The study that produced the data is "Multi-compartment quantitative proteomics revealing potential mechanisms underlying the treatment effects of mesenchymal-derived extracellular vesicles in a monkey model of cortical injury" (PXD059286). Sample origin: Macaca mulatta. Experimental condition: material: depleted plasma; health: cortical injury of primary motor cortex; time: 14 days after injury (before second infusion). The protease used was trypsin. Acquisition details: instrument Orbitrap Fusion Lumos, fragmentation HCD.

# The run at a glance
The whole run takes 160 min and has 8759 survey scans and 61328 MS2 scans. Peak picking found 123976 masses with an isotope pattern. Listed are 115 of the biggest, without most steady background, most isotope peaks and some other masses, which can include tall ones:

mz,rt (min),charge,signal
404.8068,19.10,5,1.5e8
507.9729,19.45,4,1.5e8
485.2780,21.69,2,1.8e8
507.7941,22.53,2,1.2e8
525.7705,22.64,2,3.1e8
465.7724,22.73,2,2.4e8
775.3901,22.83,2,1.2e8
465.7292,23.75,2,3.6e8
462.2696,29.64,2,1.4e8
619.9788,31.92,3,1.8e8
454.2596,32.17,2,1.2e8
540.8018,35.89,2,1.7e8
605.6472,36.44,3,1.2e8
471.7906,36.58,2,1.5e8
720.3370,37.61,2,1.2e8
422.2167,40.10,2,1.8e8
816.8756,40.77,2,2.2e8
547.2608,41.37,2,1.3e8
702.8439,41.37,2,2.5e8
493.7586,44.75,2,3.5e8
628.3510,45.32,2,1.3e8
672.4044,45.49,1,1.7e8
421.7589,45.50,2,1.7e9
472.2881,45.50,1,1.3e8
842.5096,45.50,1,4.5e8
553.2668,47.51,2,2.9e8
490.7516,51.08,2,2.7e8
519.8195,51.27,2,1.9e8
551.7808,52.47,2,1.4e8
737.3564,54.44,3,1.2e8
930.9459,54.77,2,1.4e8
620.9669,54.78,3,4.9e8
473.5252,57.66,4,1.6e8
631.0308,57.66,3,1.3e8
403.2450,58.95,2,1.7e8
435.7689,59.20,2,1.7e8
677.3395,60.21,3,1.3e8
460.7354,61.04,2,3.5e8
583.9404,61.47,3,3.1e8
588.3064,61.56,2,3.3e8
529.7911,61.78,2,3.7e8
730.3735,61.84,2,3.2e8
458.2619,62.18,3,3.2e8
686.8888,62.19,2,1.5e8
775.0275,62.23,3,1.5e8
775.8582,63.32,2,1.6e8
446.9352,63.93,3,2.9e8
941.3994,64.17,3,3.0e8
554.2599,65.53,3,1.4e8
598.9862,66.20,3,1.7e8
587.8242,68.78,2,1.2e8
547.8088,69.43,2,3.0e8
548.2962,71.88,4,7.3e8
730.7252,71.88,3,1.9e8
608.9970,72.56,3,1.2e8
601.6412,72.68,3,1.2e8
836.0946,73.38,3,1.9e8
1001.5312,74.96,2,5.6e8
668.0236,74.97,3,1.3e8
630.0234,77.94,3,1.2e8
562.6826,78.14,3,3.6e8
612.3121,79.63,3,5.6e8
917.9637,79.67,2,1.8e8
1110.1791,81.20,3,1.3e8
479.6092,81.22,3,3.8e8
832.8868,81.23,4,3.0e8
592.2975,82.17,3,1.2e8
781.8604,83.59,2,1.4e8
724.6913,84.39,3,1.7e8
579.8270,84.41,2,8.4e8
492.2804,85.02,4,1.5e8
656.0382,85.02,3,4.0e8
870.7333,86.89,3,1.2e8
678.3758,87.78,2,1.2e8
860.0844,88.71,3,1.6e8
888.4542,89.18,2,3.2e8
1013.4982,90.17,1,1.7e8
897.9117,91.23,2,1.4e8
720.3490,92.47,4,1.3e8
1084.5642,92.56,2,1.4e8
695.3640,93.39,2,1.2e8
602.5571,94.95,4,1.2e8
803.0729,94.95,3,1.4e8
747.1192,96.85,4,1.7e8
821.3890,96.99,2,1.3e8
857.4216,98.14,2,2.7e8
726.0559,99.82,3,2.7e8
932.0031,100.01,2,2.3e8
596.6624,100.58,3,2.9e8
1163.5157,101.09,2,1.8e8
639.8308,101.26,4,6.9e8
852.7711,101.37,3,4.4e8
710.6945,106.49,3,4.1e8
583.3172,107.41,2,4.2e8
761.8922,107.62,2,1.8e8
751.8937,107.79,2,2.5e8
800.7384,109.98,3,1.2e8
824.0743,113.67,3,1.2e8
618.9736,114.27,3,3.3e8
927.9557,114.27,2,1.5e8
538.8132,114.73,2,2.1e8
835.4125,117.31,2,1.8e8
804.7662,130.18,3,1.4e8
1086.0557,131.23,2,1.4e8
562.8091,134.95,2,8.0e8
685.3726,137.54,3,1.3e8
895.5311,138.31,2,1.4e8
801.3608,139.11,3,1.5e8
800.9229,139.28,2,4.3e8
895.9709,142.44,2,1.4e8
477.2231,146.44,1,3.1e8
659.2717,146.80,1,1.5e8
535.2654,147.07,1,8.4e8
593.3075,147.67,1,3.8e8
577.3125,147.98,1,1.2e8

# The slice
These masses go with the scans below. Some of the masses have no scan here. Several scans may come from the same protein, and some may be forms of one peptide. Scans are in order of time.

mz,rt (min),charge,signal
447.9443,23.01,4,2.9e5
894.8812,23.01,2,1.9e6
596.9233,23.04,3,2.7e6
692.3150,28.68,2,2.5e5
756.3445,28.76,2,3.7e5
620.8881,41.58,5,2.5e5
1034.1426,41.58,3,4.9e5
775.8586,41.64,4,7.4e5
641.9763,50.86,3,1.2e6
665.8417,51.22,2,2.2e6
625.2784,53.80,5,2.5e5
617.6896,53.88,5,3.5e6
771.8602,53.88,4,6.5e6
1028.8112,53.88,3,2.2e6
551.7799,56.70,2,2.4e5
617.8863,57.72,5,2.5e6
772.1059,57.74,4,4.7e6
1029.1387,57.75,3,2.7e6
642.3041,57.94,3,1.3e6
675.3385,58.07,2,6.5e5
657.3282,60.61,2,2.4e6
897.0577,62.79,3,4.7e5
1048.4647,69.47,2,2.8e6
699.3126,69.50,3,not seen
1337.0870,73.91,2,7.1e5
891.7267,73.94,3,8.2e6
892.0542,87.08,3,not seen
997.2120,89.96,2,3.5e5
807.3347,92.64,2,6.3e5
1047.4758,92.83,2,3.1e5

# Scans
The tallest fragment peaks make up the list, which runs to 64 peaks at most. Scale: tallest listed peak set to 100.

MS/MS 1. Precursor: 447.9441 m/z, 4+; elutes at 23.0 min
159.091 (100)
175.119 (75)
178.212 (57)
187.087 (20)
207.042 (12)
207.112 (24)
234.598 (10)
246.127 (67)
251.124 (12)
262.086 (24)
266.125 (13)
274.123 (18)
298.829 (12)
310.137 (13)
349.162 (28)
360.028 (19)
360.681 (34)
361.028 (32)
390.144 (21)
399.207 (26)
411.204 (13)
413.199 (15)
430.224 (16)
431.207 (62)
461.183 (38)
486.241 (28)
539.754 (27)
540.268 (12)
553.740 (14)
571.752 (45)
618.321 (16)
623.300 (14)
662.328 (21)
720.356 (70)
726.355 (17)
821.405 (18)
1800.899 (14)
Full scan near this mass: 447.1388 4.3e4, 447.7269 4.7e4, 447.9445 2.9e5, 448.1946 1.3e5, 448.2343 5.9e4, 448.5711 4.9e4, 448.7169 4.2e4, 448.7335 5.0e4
Peak assignments: 159.091 (imm. W); 175.119 (y(1)); 262.086 (b(2)); 360.681 (y(6)^2); 390.144 (b(3)); 399.207 (y(3)); 411.204 (y(7)^2); 461.183 (b(4)); 486.241 (y(4)); 539.754 (y(10)-CH4SO^2); 571.752 (y(10)^2); 623.300 (y(5)); 720.356 (y(6)); 821.405 (y(7))
Proposed sequence: TC[Carbamidomethyl]QAWSSM[Oxidation]TPHSHSR [very strong]
Source protein: Apolipoprotein(a) (LPA, P14417)

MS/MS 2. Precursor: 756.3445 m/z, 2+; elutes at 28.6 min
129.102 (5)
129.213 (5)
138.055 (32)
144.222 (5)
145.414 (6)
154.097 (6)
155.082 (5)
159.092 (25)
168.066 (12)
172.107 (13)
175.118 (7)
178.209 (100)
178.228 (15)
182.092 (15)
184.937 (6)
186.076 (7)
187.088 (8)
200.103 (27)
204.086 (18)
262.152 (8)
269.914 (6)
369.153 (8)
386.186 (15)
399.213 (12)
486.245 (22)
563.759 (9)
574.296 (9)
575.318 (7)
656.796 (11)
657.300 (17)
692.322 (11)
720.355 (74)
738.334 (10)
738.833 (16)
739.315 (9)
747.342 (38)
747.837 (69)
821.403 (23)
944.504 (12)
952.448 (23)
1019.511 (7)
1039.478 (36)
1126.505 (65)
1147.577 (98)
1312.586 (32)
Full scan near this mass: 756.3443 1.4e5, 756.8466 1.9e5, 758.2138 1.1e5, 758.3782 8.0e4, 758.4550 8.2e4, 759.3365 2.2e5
Compared with scan 1, the neutral mass is about 277.07 Da lighter. The peaks in common include scan 1's y(1), y(3), y(4), y(6) and y(7).
Peak assignments: 159.092 (imm. W); 172.107 (a(2)); 175.118 (y(1)); 182.092 (b(2)-H2O); 200.103 (b(2)); 262.152 (y(2)); 369.153 (b(3)-NH3); 386.186 (b(3)); 399.213 (y(3)); 486.245 (y(4)); 563.759 (y(10)^2); 656.796 (y(11)^2); 657.300 (y(11)^2+i); 692.322 (y(12)^2); 720.355 (y(6)); 747.342 (precursor-H2O^2); 747.837 (precursor-NH3^2); 821.403 (y(7)); 952.448 (y(8)); 1039.478 (y(9)); 1126.505 (y(10)); 1312.586 (y(11))
Proposed sequence: QAWSSMTPHSHSR [very strong]
Source protein: Apolipoprotein(a) (LPA, P14417)

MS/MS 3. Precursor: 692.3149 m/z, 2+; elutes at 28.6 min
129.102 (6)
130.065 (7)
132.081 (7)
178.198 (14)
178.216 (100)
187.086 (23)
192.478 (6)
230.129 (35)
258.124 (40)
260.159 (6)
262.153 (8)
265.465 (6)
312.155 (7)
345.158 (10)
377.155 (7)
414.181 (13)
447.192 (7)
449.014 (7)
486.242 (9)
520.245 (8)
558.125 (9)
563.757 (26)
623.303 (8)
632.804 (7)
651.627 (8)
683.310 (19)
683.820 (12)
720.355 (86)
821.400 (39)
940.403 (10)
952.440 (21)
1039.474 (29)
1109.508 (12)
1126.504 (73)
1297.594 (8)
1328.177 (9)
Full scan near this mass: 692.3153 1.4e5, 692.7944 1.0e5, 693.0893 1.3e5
Compared with scan 2, this peptide measures about 128.06 Da lighter. Recurring here: that scan's y(2), y(4), y(6), y(7), y(8), y(9), y(10) and y(10)^2. Moved by the same mass: scan 2's b(3) to 258.124 (b(2) here).
Peak assignments: 230.129 (a(2)); 258.124 (b(2)); 262.153 (y(2)); 345.158 (b(3)); 414.181 (b(4)-H2O); 486.242 (y(4)); 520.245 (y(9)^2); 563.757 (y(10)^2); 623.303 (y(5)); 683.310 (precursor-H2O^2); 720.355 (y(6)); 821.400 (y(7)); 952.440 (y(8)); 1039.474 (y(9)); 1126.504 (y(10))
Proposed sequence: AWSSMTPHSHSR [very strong]
Source protein: Apolipoprotein(a) (LPA, P14417)

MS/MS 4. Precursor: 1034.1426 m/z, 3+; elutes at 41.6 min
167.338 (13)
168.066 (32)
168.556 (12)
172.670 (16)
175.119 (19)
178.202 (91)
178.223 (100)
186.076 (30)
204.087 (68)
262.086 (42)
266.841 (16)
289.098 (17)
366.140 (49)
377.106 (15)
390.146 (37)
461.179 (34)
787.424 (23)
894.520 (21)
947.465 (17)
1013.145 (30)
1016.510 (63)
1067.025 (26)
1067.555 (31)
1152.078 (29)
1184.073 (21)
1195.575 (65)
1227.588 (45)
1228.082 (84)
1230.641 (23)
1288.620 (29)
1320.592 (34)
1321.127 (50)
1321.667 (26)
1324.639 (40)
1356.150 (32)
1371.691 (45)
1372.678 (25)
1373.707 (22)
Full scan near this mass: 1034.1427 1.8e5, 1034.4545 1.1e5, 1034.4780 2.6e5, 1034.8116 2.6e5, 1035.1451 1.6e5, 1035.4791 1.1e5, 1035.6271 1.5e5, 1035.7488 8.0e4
Relative to scan 1, this peptide measures about 1311.66 Da heavier. Recurring here: that scan's b(2), b(3), b(4) and y(1). Shifted by that mass, divided by the ion's charge: scan 1's y(6)^2 to 1016.510 (y(18)^2 here), y(7)^2 to 1067.025 (y(19)^2 here), y(10)^2 to 1227.588 (y(22)^2 here).
Peak assignments: 175.119 (y(1)); 262.086 (b(2)); 390.146 (b(3)); 461.179 (b(4)); 1016.510 (y(18)^2); 1067.025 (y(19)^2); 1152.078 (y(21)-CH4SO^2); 1184.073 (y(21)^2); 1227.588 (y(22)^2); 1228.082 (y(22)^2+i); 1356.150 (y(24)^2)
Proposed sequence: TC[Carbamidomethyl]QAWSSM[Oxidation]TPHSHSRTPENYPNGGLIR [strong]
Source protein: Apolipoprotein(a) (LPA, P14417)

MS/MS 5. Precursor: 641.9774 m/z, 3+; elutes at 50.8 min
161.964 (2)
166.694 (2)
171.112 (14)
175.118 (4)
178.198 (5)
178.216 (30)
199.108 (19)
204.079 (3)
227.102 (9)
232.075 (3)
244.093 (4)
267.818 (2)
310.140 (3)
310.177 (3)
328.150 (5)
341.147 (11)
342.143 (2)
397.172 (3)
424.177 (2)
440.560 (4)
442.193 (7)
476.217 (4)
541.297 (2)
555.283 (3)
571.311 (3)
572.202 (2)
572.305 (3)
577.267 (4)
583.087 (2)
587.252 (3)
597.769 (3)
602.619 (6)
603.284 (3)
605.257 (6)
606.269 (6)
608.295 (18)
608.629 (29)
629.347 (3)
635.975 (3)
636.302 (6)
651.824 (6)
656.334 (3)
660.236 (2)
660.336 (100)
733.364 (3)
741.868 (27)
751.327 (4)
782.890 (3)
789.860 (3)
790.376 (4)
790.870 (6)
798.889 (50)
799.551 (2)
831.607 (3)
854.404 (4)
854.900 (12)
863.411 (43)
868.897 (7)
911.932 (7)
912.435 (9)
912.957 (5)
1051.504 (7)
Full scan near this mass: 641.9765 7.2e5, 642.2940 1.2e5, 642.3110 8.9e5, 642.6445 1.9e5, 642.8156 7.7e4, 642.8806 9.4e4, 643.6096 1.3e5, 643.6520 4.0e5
Peak assignments: 171.112 (a(2)); 175.118 (y(1)); 199.108 (b(2)); 227.102 (int. PE); 244.093 (int. EN); 310.140 (b(3)-H2O); 328.150 (b(3)); 341.147 (int. PEN); 442.193 (b(4)); 587.252 (b(5)-H2O); 605.257 (b(5)); 608.295 (y(15)^3); 608.629 (y(15)^3+i); 635.975 (precursor-H2O^3); 636.302 (precursor-NH3^3); 651.824 (y(11)-NH3^2); 660.336 (y(11)^2); 741.868 (y(12)^2); 751.327 (y(5)-NH3); 790.376 (y(13)-NH3^2); 798.889 (y(13)^2); 854.404 (y(14)-H2O^2); 854.900 (y(14)-NH3^2); 863.411 (y(14)^2); 911.932 (y(15)^2); 912.435 (y(15)^2+i)
Proposed sequence: TPENYPNGGLIRNYC[Carbamidomethyl]R [strong]
Source protein: Apolipoprotein(a) (LPA, P14417)

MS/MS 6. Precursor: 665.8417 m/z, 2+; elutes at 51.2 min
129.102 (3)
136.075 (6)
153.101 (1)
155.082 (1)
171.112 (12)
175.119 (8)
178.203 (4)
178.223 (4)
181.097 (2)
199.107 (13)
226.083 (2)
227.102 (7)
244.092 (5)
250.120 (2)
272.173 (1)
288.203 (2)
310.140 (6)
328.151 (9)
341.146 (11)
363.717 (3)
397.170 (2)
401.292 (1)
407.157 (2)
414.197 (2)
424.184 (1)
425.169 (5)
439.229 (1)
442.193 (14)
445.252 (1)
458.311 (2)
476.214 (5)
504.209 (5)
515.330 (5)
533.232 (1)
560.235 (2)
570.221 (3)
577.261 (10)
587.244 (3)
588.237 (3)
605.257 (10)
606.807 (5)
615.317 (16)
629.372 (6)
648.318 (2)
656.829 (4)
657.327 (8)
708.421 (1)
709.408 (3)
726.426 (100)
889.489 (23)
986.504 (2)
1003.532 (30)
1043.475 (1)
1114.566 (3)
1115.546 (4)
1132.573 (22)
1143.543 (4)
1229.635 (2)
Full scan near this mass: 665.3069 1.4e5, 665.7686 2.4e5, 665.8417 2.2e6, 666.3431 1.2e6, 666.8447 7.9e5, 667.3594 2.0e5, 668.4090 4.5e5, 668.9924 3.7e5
Relative to scan 5, this peptide measures about 593.24 Da lighter. Shared peaks include that scan's b(2), b(3), b(4), b(5) and y(1). Moved by the same mass, divided by the ion's charge: that scan's y(11)^2 to 363.717 (y(7)^2 here), y(12)^2 to 445.252 (y(8)^2 here), y(15)^2 to 615.317 (y(11)^2 here).
Peak assignments: 136.075 (imm. Y); 171.112 (a(2)); 175.119 (y(1)); 181.097 (b(2)-H2O); 199.107 (b(2)); 226.083 (int. EN-H2O); 227.102 (int. PE); 244.092 (int. EN); 288.203 (y(2)); 310.140 (b(3)-H2O); 328.151 (b(3)); 341.146 (int. PEN); 363.717 (y(7)^2); 407.157 (int. ENY); 414.197 (a(4)); 424.184 (b(4)-H2O); 425.169 (b(4)-NH3); 439.229 (int. PNGGL); 442.193 (b(4)); 445.252 (y(8)^2); 458.311 (y(4)); 504.209 (int. PENY); 515.330 (y(5)); 577.261 (a(5)); 587.244 (b(5)-H2O); 605.257 (b(5)); 606.807 (y(11)-NH3^2); 615.317 (y(11)^2); 629.372 (y(6)); 657.327 (precursor-NH3^2); 726.426 (y(7)); 889.489 (y(8)); 986.504 (y(9)-NH3); 1003.532 (y(9)); 1043.475 (b(10)); 1114.566 (y(10)-H2O); 1115.546 (y(10)-NH3); 1132.573 (y(10)); 1229.635 (y(11))
Proposed sequence: TPENYPNGGLIR [very strong]
Source protein: Apolipoprotein(a) (LPA, P14417)

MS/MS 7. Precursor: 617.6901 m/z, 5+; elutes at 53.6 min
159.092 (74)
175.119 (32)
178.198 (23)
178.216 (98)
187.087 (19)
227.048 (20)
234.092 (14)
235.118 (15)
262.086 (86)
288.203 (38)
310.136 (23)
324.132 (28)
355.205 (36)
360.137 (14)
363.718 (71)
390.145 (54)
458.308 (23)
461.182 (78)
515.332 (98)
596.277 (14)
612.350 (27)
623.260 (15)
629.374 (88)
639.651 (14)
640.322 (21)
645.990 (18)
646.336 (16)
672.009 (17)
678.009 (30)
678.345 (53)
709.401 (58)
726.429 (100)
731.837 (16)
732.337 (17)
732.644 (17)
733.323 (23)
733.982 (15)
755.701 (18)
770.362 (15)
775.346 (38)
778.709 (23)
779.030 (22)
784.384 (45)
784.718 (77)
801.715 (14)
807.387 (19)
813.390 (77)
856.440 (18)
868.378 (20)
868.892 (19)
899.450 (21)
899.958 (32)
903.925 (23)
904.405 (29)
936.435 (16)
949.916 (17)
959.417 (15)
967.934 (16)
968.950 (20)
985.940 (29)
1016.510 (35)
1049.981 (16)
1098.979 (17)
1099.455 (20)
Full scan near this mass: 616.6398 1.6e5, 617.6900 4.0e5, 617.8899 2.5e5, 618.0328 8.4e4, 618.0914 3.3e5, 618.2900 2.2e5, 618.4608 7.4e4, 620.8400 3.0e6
Relative to scan 4, this peptide measures about 15.99 Da lighter. Recurring here: that scan's b(2), b(3), b(4), y(1) and y(18)^2.
Peak assignments: 159.092 (imm. W); 175.119 (y(1)); 234.092 (a(2)); 235.118 (int. PH); 262.086 (b(2)); 288.203 (y(2)); 355.205 (y(7)-NH3^2); 360.137 (int. C[Carbamidomethyl]QA); 363.718 (y(7)^2); 390.145 (b(3)); 458.308 (y(4)); 461.182 (b(4)); 515.332 (y(5)); 612.350 (y(6)-NH3); 629.374 (y(6)); 678.009 (y(18)^3); 678.345 (y(18)^3+i); 709.401 (y(7)-NH3); 726.429 (y(7)); 732.644 (b(19)^3); 784.384 (y(21)^3); 784.718 (y(21)^3+i); 813.390 (y(22)^3); 899.450 (y(16)^2); 899.958 (y(16)^2+i); 1016.510 (y(18)^2)
Proposed sequence: TC[Carbamidomethyl]QAWSSMTPHSHSRTPENYPNGGLIR [very strong]
Source protein: Apolipoprotein(a) (LPA, P14417)

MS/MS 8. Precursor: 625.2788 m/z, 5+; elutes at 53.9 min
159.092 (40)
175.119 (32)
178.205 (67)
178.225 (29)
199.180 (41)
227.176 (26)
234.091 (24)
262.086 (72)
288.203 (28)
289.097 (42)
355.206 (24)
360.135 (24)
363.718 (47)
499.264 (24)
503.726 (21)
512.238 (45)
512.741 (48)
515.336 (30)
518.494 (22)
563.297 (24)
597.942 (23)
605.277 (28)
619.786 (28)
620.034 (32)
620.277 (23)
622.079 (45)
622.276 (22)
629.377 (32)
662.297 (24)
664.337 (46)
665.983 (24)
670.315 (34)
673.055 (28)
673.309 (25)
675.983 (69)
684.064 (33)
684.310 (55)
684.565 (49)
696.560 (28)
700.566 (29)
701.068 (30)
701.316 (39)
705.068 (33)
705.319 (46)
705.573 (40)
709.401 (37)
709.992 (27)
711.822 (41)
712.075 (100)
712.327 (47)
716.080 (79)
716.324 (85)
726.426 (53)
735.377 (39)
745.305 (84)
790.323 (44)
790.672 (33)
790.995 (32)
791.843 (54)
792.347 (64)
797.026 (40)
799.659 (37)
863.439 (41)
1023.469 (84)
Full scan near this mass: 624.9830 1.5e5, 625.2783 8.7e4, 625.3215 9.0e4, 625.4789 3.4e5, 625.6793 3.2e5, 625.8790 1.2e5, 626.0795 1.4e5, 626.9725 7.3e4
Peak assignments: 159.092 (imm. W); 175.119 (y(1)); 234.091 (a(2)); 262.086 (b(2)); 288.203 (y(2)); 355.206 (y(7)-NH3^2); 360.135 (int. C[Carbamidomethyl]QA); 363.718 (y(7)^2); 515.336 (y(5)); 629.377 (y(6)); 709.401 (y(7)-NH3); 726.426 (y(7)); 745.305 (b(19)^3); 797.026 (y(21)^3); 799.659 (b(20)^3)
Proposed sequence: TC[Carbamidomethyl]QAWSSMTPHSHSRTPENYPNGGLIR with a calcium ion in place of two protons (+37.947 Da) (unlocalised) [weak]
Source protein: Apolipoprotein(a) (LPA, P14417), if the peptide is right

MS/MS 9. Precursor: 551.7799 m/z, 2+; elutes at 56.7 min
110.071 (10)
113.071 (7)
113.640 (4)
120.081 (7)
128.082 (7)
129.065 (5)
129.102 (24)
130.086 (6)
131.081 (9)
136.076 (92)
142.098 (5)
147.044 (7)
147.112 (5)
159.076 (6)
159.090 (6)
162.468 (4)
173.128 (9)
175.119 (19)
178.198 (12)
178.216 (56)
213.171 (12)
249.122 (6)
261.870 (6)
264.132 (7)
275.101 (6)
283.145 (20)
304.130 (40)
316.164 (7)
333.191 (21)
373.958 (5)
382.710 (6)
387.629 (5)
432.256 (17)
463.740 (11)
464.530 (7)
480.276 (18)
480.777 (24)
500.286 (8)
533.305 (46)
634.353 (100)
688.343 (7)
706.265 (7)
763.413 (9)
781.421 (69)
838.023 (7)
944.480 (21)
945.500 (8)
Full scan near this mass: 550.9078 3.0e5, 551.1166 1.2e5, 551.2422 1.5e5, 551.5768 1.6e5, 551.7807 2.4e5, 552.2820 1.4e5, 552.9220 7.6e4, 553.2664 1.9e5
Peak assignments: 120.081 (imm. F); 131.081 (a(2)); 136.076 (imm. Y); 159.076 (b(2)); 175.119 (y(1)); 249.122 (int. FT); 304.130 (b(3)-H2O); 316.164 (y(3)-NH3); 333.191 (y(3)); 432.256 (y(4)); 463.740 (y(8)-H2O^2); 533.305 (y(5)); 634.353 (y(6)); 763.413 (y(7)-H2O); 781.421 (y(7)); 944.480 (y(8))
Proposed sequence: GTYFTTVTGR [very strong]
Source protein: Apolipoprotein(a) (LPA, P14417)

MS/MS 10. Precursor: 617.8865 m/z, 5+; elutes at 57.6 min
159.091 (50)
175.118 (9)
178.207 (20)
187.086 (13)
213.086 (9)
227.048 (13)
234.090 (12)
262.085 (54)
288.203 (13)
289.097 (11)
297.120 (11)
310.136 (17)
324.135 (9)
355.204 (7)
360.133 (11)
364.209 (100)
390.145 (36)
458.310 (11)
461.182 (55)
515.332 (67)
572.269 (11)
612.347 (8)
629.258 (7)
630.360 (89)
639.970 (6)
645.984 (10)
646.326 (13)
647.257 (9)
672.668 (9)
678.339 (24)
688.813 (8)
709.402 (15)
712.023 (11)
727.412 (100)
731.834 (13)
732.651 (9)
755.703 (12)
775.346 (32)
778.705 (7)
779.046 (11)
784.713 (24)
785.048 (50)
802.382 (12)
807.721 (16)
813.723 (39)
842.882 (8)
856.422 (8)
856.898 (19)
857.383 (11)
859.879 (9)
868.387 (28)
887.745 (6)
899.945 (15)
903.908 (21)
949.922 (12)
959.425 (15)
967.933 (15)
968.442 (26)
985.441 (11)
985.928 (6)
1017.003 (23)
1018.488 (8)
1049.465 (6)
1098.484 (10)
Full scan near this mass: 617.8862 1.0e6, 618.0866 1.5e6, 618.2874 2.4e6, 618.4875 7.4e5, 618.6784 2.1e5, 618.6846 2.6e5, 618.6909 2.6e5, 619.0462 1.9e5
Relative to scan 7, the neutral mass is about 0.98 Da heavier. Recurring here: scan 7's b(2), b(3), b(4), b(19)^3, y(1), y(2), y(4) and y(5). Moved by the same mass, divided by the ion's charge: that scan's y(6) to 630.360, y(7) to 727.412, y(7)^2 to 364.209, y(16)^2 to 899.945, y(18)^2 to 1017.003.
Peak assignments: 159.091 (imm. W); 175.118 (y(1)); 213.086 (int. PN[Deamidated]); 234.090 (a(2)); 262.085 (b(2)); 288.203 (y(2)); 289.097 (int. C[Carbamidomethyl]Q); 360.133 (int. C[Carbamidomethyl]QA); 364.209 (y(7)^2); 390.145 (b(3)); 458.310 (y(4)); 461.182 (b(4)); 515.332 (y(5)); 629.258 (b(5)-H2O); 630.360 (y(6)); 645.984 (y(17)^3); 647.257 (b(5)); 678.339 (y(18)^3); 712.023 (y(19)^3); 727.412 (y(7)); 732.651 (b(19)^3); 755.703 (y(20)^3); 784.713 (y(21)^3); 785.048 (y(21)^3+i); 813.723 (y(22)^3); 856.422 (y(15)^2); 899.945 (y(16)^2); 967.933 (b(17)-H2O^2); 968.442 (b(17)-H2O^2+i); 1017.003 (y(18)^2); 1098.484 (b(19)^2)
Proposed sequence: TC[Carbamidomethyl]QAWSSMTPHSHSRTPENYPN[Deamidated]GGLIR [very strong]
Source protein: Apolipoprotein(a) (LPA, P14417)

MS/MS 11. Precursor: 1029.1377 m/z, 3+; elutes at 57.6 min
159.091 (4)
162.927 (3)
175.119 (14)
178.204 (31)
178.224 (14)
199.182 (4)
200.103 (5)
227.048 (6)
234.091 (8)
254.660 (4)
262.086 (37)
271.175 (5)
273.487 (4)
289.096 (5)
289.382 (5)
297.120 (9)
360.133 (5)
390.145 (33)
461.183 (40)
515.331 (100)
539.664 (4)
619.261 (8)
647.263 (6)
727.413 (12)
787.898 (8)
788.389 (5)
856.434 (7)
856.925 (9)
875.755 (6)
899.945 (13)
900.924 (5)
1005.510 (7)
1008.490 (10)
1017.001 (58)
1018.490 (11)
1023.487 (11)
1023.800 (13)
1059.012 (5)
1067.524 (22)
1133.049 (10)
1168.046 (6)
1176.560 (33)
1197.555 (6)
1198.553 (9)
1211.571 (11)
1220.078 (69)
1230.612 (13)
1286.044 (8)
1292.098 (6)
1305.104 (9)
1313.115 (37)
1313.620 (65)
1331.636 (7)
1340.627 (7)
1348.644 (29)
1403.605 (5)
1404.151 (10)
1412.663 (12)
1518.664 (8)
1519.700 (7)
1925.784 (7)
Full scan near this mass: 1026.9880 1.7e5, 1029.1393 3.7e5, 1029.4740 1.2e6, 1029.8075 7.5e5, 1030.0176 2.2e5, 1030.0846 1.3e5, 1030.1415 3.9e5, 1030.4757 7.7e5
Same neutral mass as scan 10, in a different charge state and at about the same time. The peaks in common include scan 10's b(4), b(5), y(1), y(5), y(7), y(15)^2, y(16)^2 and y(18)^2.
Peak assignments: 159.091 (imm. W); 175.119 (y(1)); 200.103 (int. QA); 234.091 (a(2)); 262.086 (b(2)); 271.175 (y(2)-NH3); 289.096 (int. C[Carbamidomethyl]Q); 360.133 (int. C[Carbamidomethyl]QA); 390.145 (b(3)); 461.183 (b(4)); 515.331 (y(5)); 647.263 (b(5)); 727.413 (y(7)); 787.898 (y(14)^2); 856.434 (y(15)^2); 899.945 (y(16)^2); 1008.490 (y(18)-NH3^2); 1017.001 (y(18)^2); 1059.012 (y(19)-NH3^2); 1067.524 (y(19)^2); 1133.049 (y(20)^2); 1168.046 (y(21)-NH3^2); 1176.560 (y(21)^2); 1211.571 (y(22)-NH3^2); 1220.078 (y(22)^2); 1230.612 (y(11)); 1286.044 (b(22)^2); 1313.115 (y(23)^2); 1313.620 (y(23)^2+i); 1348.644 (y(24)^2); 1404.151 (y(25)-NH3^2); 1412.663 (y(25)^2)
Proposed sequence: TC[Carbamidomethyl]QAWSSMTPHSHSRTPENYPN[Deamidated]GGLIR [very strong]
Source protein: Apolipoprotein(a) (LPA, P14417)

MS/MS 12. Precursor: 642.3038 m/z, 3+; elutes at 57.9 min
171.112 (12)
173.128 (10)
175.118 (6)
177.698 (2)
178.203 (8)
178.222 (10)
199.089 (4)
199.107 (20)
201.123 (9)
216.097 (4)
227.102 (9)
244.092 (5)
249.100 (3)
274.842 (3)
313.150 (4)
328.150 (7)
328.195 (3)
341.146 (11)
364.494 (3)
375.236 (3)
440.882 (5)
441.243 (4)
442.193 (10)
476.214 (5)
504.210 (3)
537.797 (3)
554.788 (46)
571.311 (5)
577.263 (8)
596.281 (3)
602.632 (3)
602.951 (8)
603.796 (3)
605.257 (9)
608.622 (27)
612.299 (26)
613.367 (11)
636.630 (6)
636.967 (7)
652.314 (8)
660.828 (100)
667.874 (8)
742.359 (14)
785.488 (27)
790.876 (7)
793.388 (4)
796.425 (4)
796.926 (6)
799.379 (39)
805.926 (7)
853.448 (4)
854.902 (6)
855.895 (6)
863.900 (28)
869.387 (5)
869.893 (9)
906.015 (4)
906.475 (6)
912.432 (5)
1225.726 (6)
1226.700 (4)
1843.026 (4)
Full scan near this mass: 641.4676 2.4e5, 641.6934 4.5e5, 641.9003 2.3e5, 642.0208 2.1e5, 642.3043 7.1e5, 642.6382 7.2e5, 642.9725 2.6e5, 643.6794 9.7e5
Against scan 5, the neutral mass is about 0.98 Da heavier. Shared peaks include scan 5's b(2), b(3), b(4), b(5) and y(1). Moved by the same mass, divided by the ion's charge: that scan's y(11)^2 to 660.828, y(12)^2 to 742.359, y(13)^2 to 799.379, y(14)^2 to 863.900, y(15)^2 to 912.432.
Peak assignments: 171.112 (a(2)); 175.118 (y(1)); 199.107 (b(2)); 216.097 (int. EN-CO); 227.102 (int. PE); 244.092 (int. EN); 328.150 (b(3)); 341.146 (int. PEN); 442.193 (b(4)); 504.210 (int. PENY); 554.788 (y(9)^2); 577.263 (a(5)); 605.257 (b(5)); 608.622 (y(15)^3); 612.299 (y(10)^2); 636.630 (precursor-NH3^3); 636.967 (precursor-NH3^3+i); 652.314 (y(11)-NH3^2); 660.828 (y(11)^2); 742.359 (y(12)^2); 799.379 (y(13)^2); 854.902 (y(14)-H2O^2); 863.900 (y(14)^2); 912.432 (y(15)^2)
Proposed sequence: TPENYPN[Deamidated]GGLIRNYC[Carbamidomethyl]R [very strong]
Source protein: Apolipoprotein(a) (LPA, P14417)

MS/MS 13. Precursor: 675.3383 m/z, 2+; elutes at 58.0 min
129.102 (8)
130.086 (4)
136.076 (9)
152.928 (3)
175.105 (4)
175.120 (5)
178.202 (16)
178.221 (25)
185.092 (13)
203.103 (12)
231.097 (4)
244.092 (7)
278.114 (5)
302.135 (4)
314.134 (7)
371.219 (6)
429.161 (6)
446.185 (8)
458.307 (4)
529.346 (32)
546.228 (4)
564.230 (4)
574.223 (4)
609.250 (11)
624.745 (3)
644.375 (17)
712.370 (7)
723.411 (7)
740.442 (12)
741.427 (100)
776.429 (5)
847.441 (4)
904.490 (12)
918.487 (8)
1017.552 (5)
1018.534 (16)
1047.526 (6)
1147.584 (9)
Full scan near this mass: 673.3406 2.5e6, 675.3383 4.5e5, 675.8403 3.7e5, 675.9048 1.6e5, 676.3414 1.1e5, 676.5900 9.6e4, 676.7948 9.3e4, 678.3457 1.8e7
Peak assignments: 136.076 (imm. Y); 175.105 (a(2)); 175.120 (y(1)); 185.092 (b(2)-H2O); 203.103 (b(2)); 231.097 (int. TE); 244.092 (int. EN); 278.114 (int. NY); 314.134 (b(3)-H2O); 371.219 (y(7)^2); 429.161 (b(4)-NH3); 446.185 (b(4)); 458.307 (y(4)); 529.346 (y(5)); 609.250 (b(5)); 644.375 (y(6)); 741.427 (y(7)); 904.490 (y(8)); 1018.534 (y(9)); 1147.584 (y(10))
Proposed sequence: TTENYPN[Deamidated]AGLIR [very strong]
Source protein: a variant or close relative of Apolipoprotein(a) (LPA, P14417)

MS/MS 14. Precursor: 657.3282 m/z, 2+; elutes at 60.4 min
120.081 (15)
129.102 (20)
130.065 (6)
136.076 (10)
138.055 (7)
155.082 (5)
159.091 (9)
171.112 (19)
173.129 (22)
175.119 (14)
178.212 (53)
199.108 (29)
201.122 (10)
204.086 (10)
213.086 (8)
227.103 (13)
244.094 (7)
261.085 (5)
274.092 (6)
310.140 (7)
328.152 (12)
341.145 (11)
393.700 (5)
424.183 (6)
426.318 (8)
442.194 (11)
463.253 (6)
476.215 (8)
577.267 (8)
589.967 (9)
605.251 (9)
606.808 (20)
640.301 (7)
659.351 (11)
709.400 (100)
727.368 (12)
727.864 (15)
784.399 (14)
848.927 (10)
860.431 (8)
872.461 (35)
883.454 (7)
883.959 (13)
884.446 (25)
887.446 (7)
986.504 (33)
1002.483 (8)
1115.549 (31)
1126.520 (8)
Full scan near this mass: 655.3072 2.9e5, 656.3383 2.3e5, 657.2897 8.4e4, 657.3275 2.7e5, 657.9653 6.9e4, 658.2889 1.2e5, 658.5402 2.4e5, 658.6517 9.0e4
Compared with scan 6, this peptide measures about 17.03 Da lighter. Recurring here: that scan's b(2), b(3), b(4), b(5) and y(1). Shifted by that mass, divided by the ion's charge: scan 6's y(7) to 709.400, y(8) to 872.461, y(9) to 986.504, y(10) to 1115.549, y(11)^2 to 606.808.
Peak assignments: 136.076 (imm. Y); 171.112 (a(2)); 175.119 (y(1)); 199.108 (b(2)); 227.103 (int. PE); 244.094 (int. EN); 310.140 (b(3)-H2O); 328.152 (b(3)); 341.145 (int. PEN); 424.183 (b(4)-H2O); 442.194 (b(4)); 577.267 (a(5)); 605.251 (b(5)); 606.808 (y(11)^2); 709.400 (y(7)); 872.461 (y(8)); 986.504 (y(9)); 1115.549 (y(10))
Proposed sequence: TPENYPN[Ammonia-loss]GGLIR [moderate]
Source protein: Apolipoprotein(a) (LPA, P14417), if the peptide is right

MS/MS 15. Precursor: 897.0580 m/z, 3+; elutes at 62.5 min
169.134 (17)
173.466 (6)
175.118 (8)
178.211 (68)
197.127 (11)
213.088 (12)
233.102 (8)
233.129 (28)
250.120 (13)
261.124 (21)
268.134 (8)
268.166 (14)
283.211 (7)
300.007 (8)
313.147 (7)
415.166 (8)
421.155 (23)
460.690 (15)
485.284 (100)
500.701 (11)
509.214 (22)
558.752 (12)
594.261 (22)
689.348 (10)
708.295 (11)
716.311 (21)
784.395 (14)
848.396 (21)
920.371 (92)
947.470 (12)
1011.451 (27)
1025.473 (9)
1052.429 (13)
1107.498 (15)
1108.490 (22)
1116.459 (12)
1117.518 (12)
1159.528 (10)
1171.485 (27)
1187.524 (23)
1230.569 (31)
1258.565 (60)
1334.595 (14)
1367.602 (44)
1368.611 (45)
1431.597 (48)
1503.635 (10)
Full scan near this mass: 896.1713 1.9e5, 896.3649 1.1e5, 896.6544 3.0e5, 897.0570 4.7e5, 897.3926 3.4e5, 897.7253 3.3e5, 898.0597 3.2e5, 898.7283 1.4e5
Peak assignments: 169.134 (int. PV-CO); 175.118 (y(1)); 197.127 (int. PV); 213.088 (int. PD); 233.129 (int. PY-CO); 250.120 (a(2)); 261.124 (int. PY); 268.166 (int. PVA); 421.155 (int. PYC[Carbamidomethyl]); 460.690 (b(7)^2); 485.284 (y(4)); 500.701 (b(8)-NH3^2); 509.214 (b(8)^2); 558.752 (b(9)^2); 594.261 (b(10)^2); 708.295 (b(5)); 716.311 (y(11)^2); 784.395 (y(7)-CH4SO); 848.396 (y(7)); 920.371 (b(7)); 1011.451 (y(8)); 1117.518 (y(19)-H2O^2); 1159.528 (a(10)); 1171.485 (y(9)); 1187.524 (b(10)); 1230.569 (a(11)); 1258.565 (b(11)); 1367.602 (y(11)-CH4SO); 1368.611 (y(11)-CH4SO+i); 1431.597 (y(11))
Proposed sequence: NYC[Carbamidomethyl]RNPDPVAAPYC[Carbamidomethyl]YTM[Oxidation]DPNVR [very strong]
Source protein: Apolipoprotein(a) (LPA, P14417)

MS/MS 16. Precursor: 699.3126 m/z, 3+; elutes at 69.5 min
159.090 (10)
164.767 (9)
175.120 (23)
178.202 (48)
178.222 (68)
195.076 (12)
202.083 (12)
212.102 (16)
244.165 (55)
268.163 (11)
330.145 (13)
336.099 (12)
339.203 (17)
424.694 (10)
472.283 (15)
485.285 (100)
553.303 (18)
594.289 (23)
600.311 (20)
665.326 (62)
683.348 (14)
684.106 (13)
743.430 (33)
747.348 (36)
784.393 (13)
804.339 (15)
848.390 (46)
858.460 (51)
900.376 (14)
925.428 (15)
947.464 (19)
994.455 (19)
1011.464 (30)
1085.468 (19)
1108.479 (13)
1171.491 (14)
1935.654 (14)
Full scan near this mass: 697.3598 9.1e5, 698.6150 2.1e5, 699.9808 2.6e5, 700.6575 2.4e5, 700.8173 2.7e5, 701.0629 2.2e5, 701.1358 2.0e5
Against scan 15, the neutral mass is about 593.24 Da lighter. Recurring here: scan 15's y(1), y(4), y(7), y(8) and y(9). Shifted by that mass: that scan's b(10) to 594.289 (b(6) here), b(11) to 665.326 (b(7) here).
Peak assignments: 175.120 (y(1)); 195.076 (b(2)-NH3); 212.102 (b(2)); 339.203 (int. PVAA); 424.694 (y(7)^2); 485.285 (y(4)); 594.289 (b(6)); 600.311 (y(5)); 665.326 (b(7)); 683.348 (y(6)-CH4SO); 747.348 (y(6)); 784.393 (y(7)-CH4SO); 848.390 (y(7)); 925.428 (b(9)); 947.464 (y(8)-CH4SO); 1011.464 (y(8)); 1085.468 (b(10)); 1171.491 (y(9))
Proposed sequence: NPDPVAAPYC[Carbamidomethyl]YTM[Oxidation]DPNVR [very strong]
Source protein: Apolipoprotein(a) (LPA, P14417)

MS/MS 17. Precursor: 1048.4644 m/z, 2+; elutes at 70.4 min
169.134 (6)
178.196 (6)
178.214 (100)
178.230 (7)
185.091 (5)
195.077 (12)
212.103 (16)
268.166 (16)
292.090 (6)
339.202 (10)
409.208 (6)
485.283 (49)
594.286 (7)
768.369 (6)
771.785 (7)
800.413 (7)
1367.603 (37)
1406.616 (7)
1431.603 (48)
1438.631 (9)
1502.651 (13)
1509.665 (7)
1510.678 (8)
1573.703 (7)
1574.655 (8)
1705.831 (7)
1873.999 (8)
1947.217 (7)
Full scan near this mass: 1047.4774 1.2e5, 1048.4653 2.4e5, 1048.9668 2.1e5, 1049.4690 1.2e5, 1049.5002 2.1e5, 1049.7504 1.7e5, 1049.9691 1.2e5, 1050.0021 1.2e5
Same neutral mass as scan 16, in a different charge state. The peaks in common include scan 16's b(2), b(6) and y(4).
Peak assignments: 195.077 (b(2)-NH3); 212.103 (b(2)); 268.166 (int. PVA); 339.202 (int. PVAA); 409.208 (int. PDPV); 485.283 (y(4)); 594.286 (b(6)); 1367.603 (y(11)-CH4SO); 1431.603 (y(11)); 1502.651 (y(12)); 1573.703 (y(13))
Proposed sequence: NPDPVAAPYC[Carbamidomethyl]YTM[Oxidation]DPNVR [strong]
Source protein: Apolipoprotein(a) (LPA, P14417)

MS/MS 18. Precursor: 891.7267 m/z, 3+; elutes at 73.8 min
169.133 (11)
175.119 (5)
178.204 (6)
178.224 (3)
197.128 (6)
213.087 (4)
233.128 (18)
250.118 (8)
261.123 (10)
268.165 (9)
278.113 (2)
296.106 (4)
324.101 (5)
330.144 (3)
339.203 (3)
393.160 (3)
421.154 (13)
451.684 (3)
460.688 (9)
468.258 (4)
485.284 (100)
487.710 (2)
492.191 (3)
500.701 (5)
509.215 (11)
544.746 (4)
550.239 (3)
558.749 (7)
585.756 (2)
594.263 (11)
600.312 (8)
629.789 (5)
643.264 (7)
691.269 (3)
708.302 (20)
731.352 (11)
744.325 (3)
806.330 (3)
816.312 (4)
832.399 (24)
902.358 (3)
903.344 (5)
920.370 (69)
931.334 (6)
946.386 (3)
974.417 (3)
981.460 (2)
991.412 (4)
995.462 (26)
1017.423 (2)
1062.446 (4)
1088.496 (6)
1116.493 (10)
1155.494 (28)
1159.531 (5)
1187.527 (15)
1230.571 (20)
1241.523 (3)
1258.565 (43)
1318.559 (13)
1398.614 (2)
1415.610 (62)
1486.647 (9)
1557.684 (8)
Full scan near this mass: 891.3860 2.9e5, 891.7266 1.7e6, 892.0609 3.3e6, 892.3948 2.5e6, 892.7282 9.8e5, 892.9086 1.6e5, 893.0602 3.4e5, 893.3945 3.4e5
Against scan 15, the neutral mass is about 15.99 Da lighter. Recurring here: scan 15's b(7)^2, b(8)^2, b(9)^2, b(10), b(10)^2, b(11), y(1) and y(4). Shifted by that mass: scan 15's y(7) to 832.399, y(8) to 995.462, y(9) to 1155.494, y(11) to 1415.610.
Peak assignments: 169.133 (int. PV-CO); 175.119 (y(1)); 197.128 (int. PV); 213.087 (int. PD); 233.128 (int. PY-CO); 250.118 (a(2)); 261.123 (int. PY); 268.165 (int. PVA); 278.113 (b(2)); 296.106 (int. YC[Carbamidomethyl]-CO); 324.101 (int. YC[Carbamidomethyl]); 339.203 (int. PVAA); 421.154 (int. PYC[Carbamidomethyl]); 451.684 (b(7)-H2O^2); 460.688 (b(7)^2); 468.258 (y(4)-NH3); 485.284 (y(4)); 492.191 (int. APYC[Carbamidomethyl]); 500.701 (b(8)-NH3^2); 509.215 (b(8)^2); 550.239 (b(9)-NH3^2); 558.749 (b(9)^2); 585.756 (b(10)-NH3^2); 594.263 (b(10)^2); 600.312 (y(5)); 629.789 (b(11)^2); 691.269 (b(5)-NH3); 731.352 (y(6)); 816.312 (int. PYC[Carbamidomethyl]YTM); 832.399 (y(7)); 902.358 (b(7)-H2O); 903.344 (b(7)-NH3); 920.370 (b(7)); 995.462 (y(8)); 1017.423 (b(8)); 1088.496 (a(9)); 1116.493 (b(9)); 1155.494 (y(9)); 1159.531 (a(10)); 1187.527 (b(10)); 1230.571 (a(11)); 1258.565 (b(11)); 1318.559 (y(10)); 1415.610 (y(11)); 1486.647 (y(12)); 1557.684 (y(13))
Proposed sequence: NYC[Carbamidomethyl]RNPDPVAAPYC[Carbamidomethyl]YTMDPNVR [very strong]
Source protein: Apolipoprotein(a) (LPA, P14417)

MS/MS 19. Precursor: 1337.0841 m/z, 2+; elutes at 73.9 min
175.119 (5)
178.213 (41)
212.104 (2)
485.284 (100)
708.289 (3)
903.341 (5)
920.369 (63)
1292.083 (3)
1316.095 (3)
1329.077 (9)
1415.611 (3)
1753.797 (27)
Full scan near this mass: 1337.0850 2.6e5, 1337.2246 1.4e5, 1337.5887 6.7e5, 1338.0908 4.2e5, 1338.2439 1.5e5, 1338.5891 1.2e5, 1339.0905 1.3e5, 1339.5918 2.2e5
The same neutral mass as scan 18, at another charge and at about the same time. Recurring here: scan 18's b(7), y(1), y(4) and y(11).
Peak assignments: 175.119 (y(1)); 212.104 (int. NP); 485.284 (y(4)); 708.289 (b(5)); 903.341 (b(7)-NH3); 920.369 (b(7)); 1415.611 (y(11)); 1753.797 (y(15))
Proposed sequence: NYC[Carbamidomethyl]RNPDPVAAPYC[Carbamidomethyl]YTMDPNVR [weak]
Source protein: Apolipoprotein(a) (LPA, P14417), if the peptide is right

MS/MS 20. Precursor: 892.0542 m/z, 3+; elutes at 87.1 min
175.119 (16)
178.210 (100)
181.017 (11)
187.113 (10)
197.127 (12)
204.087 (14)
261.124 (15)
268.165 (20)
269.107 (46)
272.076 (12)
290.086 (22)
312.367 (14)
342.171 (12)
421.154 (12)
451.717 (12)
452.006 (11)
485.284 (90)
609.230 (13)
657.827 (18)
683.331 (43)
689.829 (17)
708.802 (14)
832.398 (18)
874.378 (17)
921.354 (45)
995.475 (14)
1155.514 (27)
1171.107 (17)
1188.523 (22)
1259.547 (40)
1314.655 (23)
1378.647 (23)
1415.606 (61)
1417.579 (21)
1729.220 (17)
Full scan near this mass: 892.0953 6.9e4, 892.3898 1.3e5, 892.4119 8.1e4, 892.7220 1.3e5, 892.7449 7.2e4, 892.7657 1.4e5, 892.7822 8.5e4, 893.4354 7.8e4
Peak assignments: 175.119 (y(1)); 268.165 (int. PVA); 421.154 (int. PYC[Carbamidomethyl]); 485.284 (y(4)); 832.398 (y(7)); 921.354 (b(7)); 1259.547 (b(11)); 1415.606 (y(11))
Proposed sequence: NYC[Carbamidomethyl]RN[Deamidated]PDPVAAPYC[Carbamidomethyl]YTMDPNVR [weak]; alternatively N[Deamidated]YC[Carbamidomethyl]RNPDPVAAPYC[Carbamidomethyl]YTMDPNVR [weak]
The fragments leave the site open.
Source protein: Apolipoprotein(a) (LPA, P14417)

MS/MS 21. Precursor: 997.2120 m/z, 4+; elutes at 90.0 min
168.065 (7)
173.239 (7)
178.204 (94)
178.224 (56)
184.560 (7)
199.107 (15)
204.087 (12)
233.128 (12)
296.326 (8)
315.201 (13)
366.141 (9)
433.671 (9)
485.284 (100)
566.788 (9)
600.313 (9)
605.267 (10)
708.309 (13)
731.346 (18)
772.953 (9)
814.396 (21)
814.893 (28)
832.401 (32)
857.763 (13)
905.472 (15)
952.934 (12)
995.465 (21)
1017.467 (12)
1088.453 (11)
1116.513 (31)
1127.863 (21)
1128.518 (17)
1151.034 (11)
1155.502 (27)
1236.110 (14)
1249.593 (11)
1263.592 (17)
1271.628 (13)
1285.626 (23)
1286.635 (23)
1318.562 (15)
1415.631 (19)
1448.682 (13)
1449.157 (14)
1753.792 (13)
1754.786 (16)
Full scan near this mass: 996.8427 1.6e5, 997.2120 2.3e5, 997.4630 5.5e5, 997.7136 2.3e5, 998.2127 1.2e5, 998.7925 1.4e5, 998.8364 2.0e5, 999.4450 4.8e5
Peak assignments: 199.107 (b(2)); 485.284 (y(4)); 600.313 (y(5)); 605.267 (b(5)); 708.309 (y(11)^2); 731.346 (y(6)); 814.396 (y(7)-H2O); 832.401 (y(7)); 995.465 (y(8)); 1116.513 (b(19)^2); 1155.502 (y(9)); 1285.626 (b(23)^2); 1318.562 (y(10)); 1415.631 (y(11)); 1753.792 (y(15)); 1754.786 (y(15)+i)
Proposed sequence: TPENYPNGGLIRNYC[Carbamidomethyl]RNPDPVAAPYC[Carbamidomethyl]YTMDPNVR picked at isotope +1 [strong]
Source protein: Apolipoprotein(a) (LPA, P14417)

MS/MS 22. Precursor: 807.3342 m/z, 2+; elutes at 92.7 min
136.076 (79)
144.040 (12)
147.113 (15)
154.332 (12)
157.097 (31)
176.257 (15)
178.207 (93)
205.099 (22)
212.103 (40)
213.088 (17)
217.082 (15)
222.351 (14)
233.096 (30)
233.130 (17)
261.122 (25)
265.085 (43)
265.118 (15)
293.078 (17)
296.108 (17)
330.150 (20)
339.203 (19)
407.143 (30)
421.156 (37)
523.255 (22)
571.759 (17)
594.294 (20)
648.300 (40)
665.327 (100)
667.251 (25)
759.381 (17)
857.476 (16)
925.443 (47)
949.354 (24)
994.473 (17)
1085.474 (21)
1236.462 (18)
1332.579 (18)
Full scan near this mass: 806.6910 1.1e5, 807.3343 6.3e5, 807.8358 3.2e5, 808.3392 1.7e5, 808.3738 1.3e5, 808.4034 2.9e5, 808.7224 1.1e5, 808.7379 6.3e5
Relative to scan 17, this peptide measures about 482.26 Da lighter. Shared peaks include that scan's b(2) and b(6). Shifted by that mass: scan 17's y(11) to 949.354 (y(7) here).
Peak assignments: 136.076 (imm. Y); 205.099 (int. TM-CO); 212.103 (b(2)); 213.088 (int. PD); 233.096 (int. TM); 233.130 (int. PY-CO); 261.122 (int. PY); 265.085 (y(2)); 265.118 (int. YT); 339.203 (int. PVAA); 421.156 (int. PYC[Carbamidomethyl]); 523.255 (b(5)); 594.294 (b(6)); 648.300 (b(7)-NH3); 665.327 (b(7)); 925.443 (b(9)); 949.354 (y(7)); 1085.474 (b(10))
Proposed sequence: NPDPVAAPYC[Carbamidomethyl]YTMD [very strong]
Source protein: Apolipoprotein(a) (LPA, P14417)

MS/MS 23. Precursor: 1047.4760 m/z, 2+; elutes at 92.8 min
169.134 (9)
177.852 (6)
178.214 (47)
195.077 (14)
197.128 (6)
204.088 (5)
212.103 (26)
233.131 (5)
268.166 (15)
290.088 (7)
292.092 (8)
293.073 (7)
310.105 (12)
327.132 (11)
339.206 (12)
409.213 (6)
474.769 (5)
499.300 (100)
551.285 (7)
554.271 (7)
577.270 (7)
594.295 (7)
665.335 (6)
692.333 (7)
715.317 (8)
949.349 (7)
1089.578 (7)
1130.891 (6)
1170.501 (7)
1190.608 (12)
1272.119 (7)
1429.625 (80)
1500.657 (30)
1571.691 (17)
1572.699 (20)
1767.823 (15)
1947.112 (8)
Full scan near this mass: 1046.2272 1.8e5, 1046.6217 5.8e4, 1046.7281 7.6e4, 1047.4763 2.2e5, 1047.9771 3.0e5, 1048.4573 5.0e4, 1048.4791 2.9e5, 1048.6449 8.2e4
Peak assignments: 169.134 (int. PV-CO); 195.077 (b(2)-NH3); 197.128 (int. PV); 212.103 (b(2)); 268.166 (int. PVA); 310.105 (b(3)-NH3); 327.132 (b(3)); 339.206 (int. PVAA); 499.300 (y(4)); 551.285 (int. PDPVAA); 577.270 (b(6)-NH3); 594.295 (b(6)); 665.335 (b(7)); 715.317 (y(11)^2); 1429.625 (y(11)); 1500.657 (y(12)); 1571.691 (y(13)); 1572.699 (y(13)+i); 1767.823 (y(15))
Proposed sequence: NPDPVAAPYC[Carbamidomethyl]YTMDPNVR[Methyl] [very weak]
Source protein: Apolipoprotein(a) (LPA, P14417), if the peptide is right

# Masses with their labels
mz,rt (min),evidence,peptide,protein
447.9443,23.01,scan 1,TC[Carbamidomethyl]QAWSSM[Oxidation]TPHSHSR,LPA
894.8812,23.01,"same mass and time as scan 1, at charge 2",TC[Carbamidomethyl]QAWSSM[Oxidation]TPHSHSR,LPA
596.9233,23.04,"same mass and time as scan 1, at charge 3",TC[Carbamidomethyl]QAWSSM[Oxidation]TPHSHSR,LPA
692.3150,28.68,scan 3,AWSSMTPHSHSR,LPA
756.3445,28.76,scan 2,QAWSSMTPHSHSR,LPA
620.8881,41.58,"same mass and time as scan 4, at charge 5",TC[Carbamidomethyl]QAWSSM[Oxidation]TPHSHSRTPENYPNGGLIR,LPA
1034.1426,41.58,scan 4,TC[Carbamidomethyl]QAWSSM[Oxidation]TPHSHSRTPENYPNGGLIR,LPA
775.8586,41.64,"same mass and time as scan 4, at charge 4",TC[Carbamidomethyl]QAWSSM[Oxidation]TPHSHSRTPENYPNGGLIR,LPA
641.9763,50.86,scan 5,TPENYPNGGLIRNYC[Carbamidomethyl]R,LPA
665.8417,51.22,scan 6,TPENYPNGGLIR,LPA
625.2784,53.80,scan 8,TC[Carbamidomethyl]QAWSSMTPHSHSRTPENYPNGGLIR with a calcium ion in place of two protons (+37.947 Da); the site is not settled (only a guess),"LPA, if the peptide is right"
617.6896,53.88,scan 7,TC[Carbamidomethyl]QAWSSMTPHSHSRTPENYPNGGLIR,LPA
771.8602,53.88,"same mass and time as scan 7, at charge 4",TC[Carbamidomethyl]QAWSSMTPHSHSRTPENYPNGGLIR,LPA
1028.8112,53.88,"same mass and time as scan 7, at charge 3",TC[Carbamidomethyl]QAWSSMTPHSHSRTPENYPNGGLIR,LPA
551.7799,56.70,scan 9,GTYFTTVTGR,LPA
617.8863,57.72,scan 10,TC[Carbamidomethyl]QAWSSMTPHSHSRTPENYPN[Deamidated]GGLIR,LPA
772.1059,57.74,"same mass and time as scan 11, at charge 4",TC[Carbamidomethyl]QAWSSMTPHSHSRTPENYPN[Deamidated]GGLIR,LPA
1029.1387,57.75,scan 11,TC[Carbamidomethyl]QAWSSMTPHSHSRTPENYPN[Deamidated]GGLIR,LPA
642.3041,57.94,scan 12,TPENYPN[Deamidated]GGLIRNYC[Carbamidomethyl]R,LPA
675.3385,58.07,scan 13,TTENYPN[Deamidated]AGLIR,a variant or close relative of LPA
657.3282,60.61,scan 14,TPENYPN[Ammonia-loss]GGLIR (uncertain),"LPA, if the peptide is right"
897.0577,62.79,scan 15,NYC[Carbamidomethyl]RNPDPVAAPYC[Carbamidomethyl]YTM[Oxidation]DPNVR,LPA
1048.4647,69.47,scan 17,NPDPVAAPYC[Carbamidomethyl]YTM[Oxidation]DPNVR,LPA
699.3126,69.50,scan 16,NPDPVAAPYC[Carbamidomethyl]YTM[Oxidation]DPNVR,LPA
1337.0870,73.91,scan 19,NYC[Carbamidomethyl]RNPDPVAAPYC[Carbamidomethyl]YTMDPNVR (uncertain),"LPA, if the peptide is right"
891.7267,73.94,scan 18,NYC[Carbamidomethyl]RNPDPVAAPYC[Carbamidomethyl]YTMDPNVR,LPA
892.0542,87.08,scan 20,NYC[Carbamidomethyl]RN[Deamidated]PDPVAAPYC[Carbamidomethyl]YTMDPNVR (site uncertain),LPA
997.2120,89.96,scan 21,TPENYPNGGLIRNYC[Carbamidomethyl]RNPDPVAAPYC[Carbamidomethyl]YTMDPNVR picked at isotope +1,LPA
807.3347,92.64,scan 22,NPDPVAAPYC[Carbamidomethyl]YTMD,LPA
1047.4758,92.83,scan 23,NPDPVAAPYC[Carbamidomethyl]YTMDPNVR[Methyl] (only a guess),"LPA, if the peptide is right"

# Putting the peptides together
- Scans 1, 2, 3, 4, 5, 6, 7, 9, 10, 11, 12, 13, 15, 16, 17, 18, 20, 21 and 22: 12 peptides of Apolipoprotein(a) (LPA, P14417) or of its close relatives. Scans 8, 14, 19 and 23 may belong here too.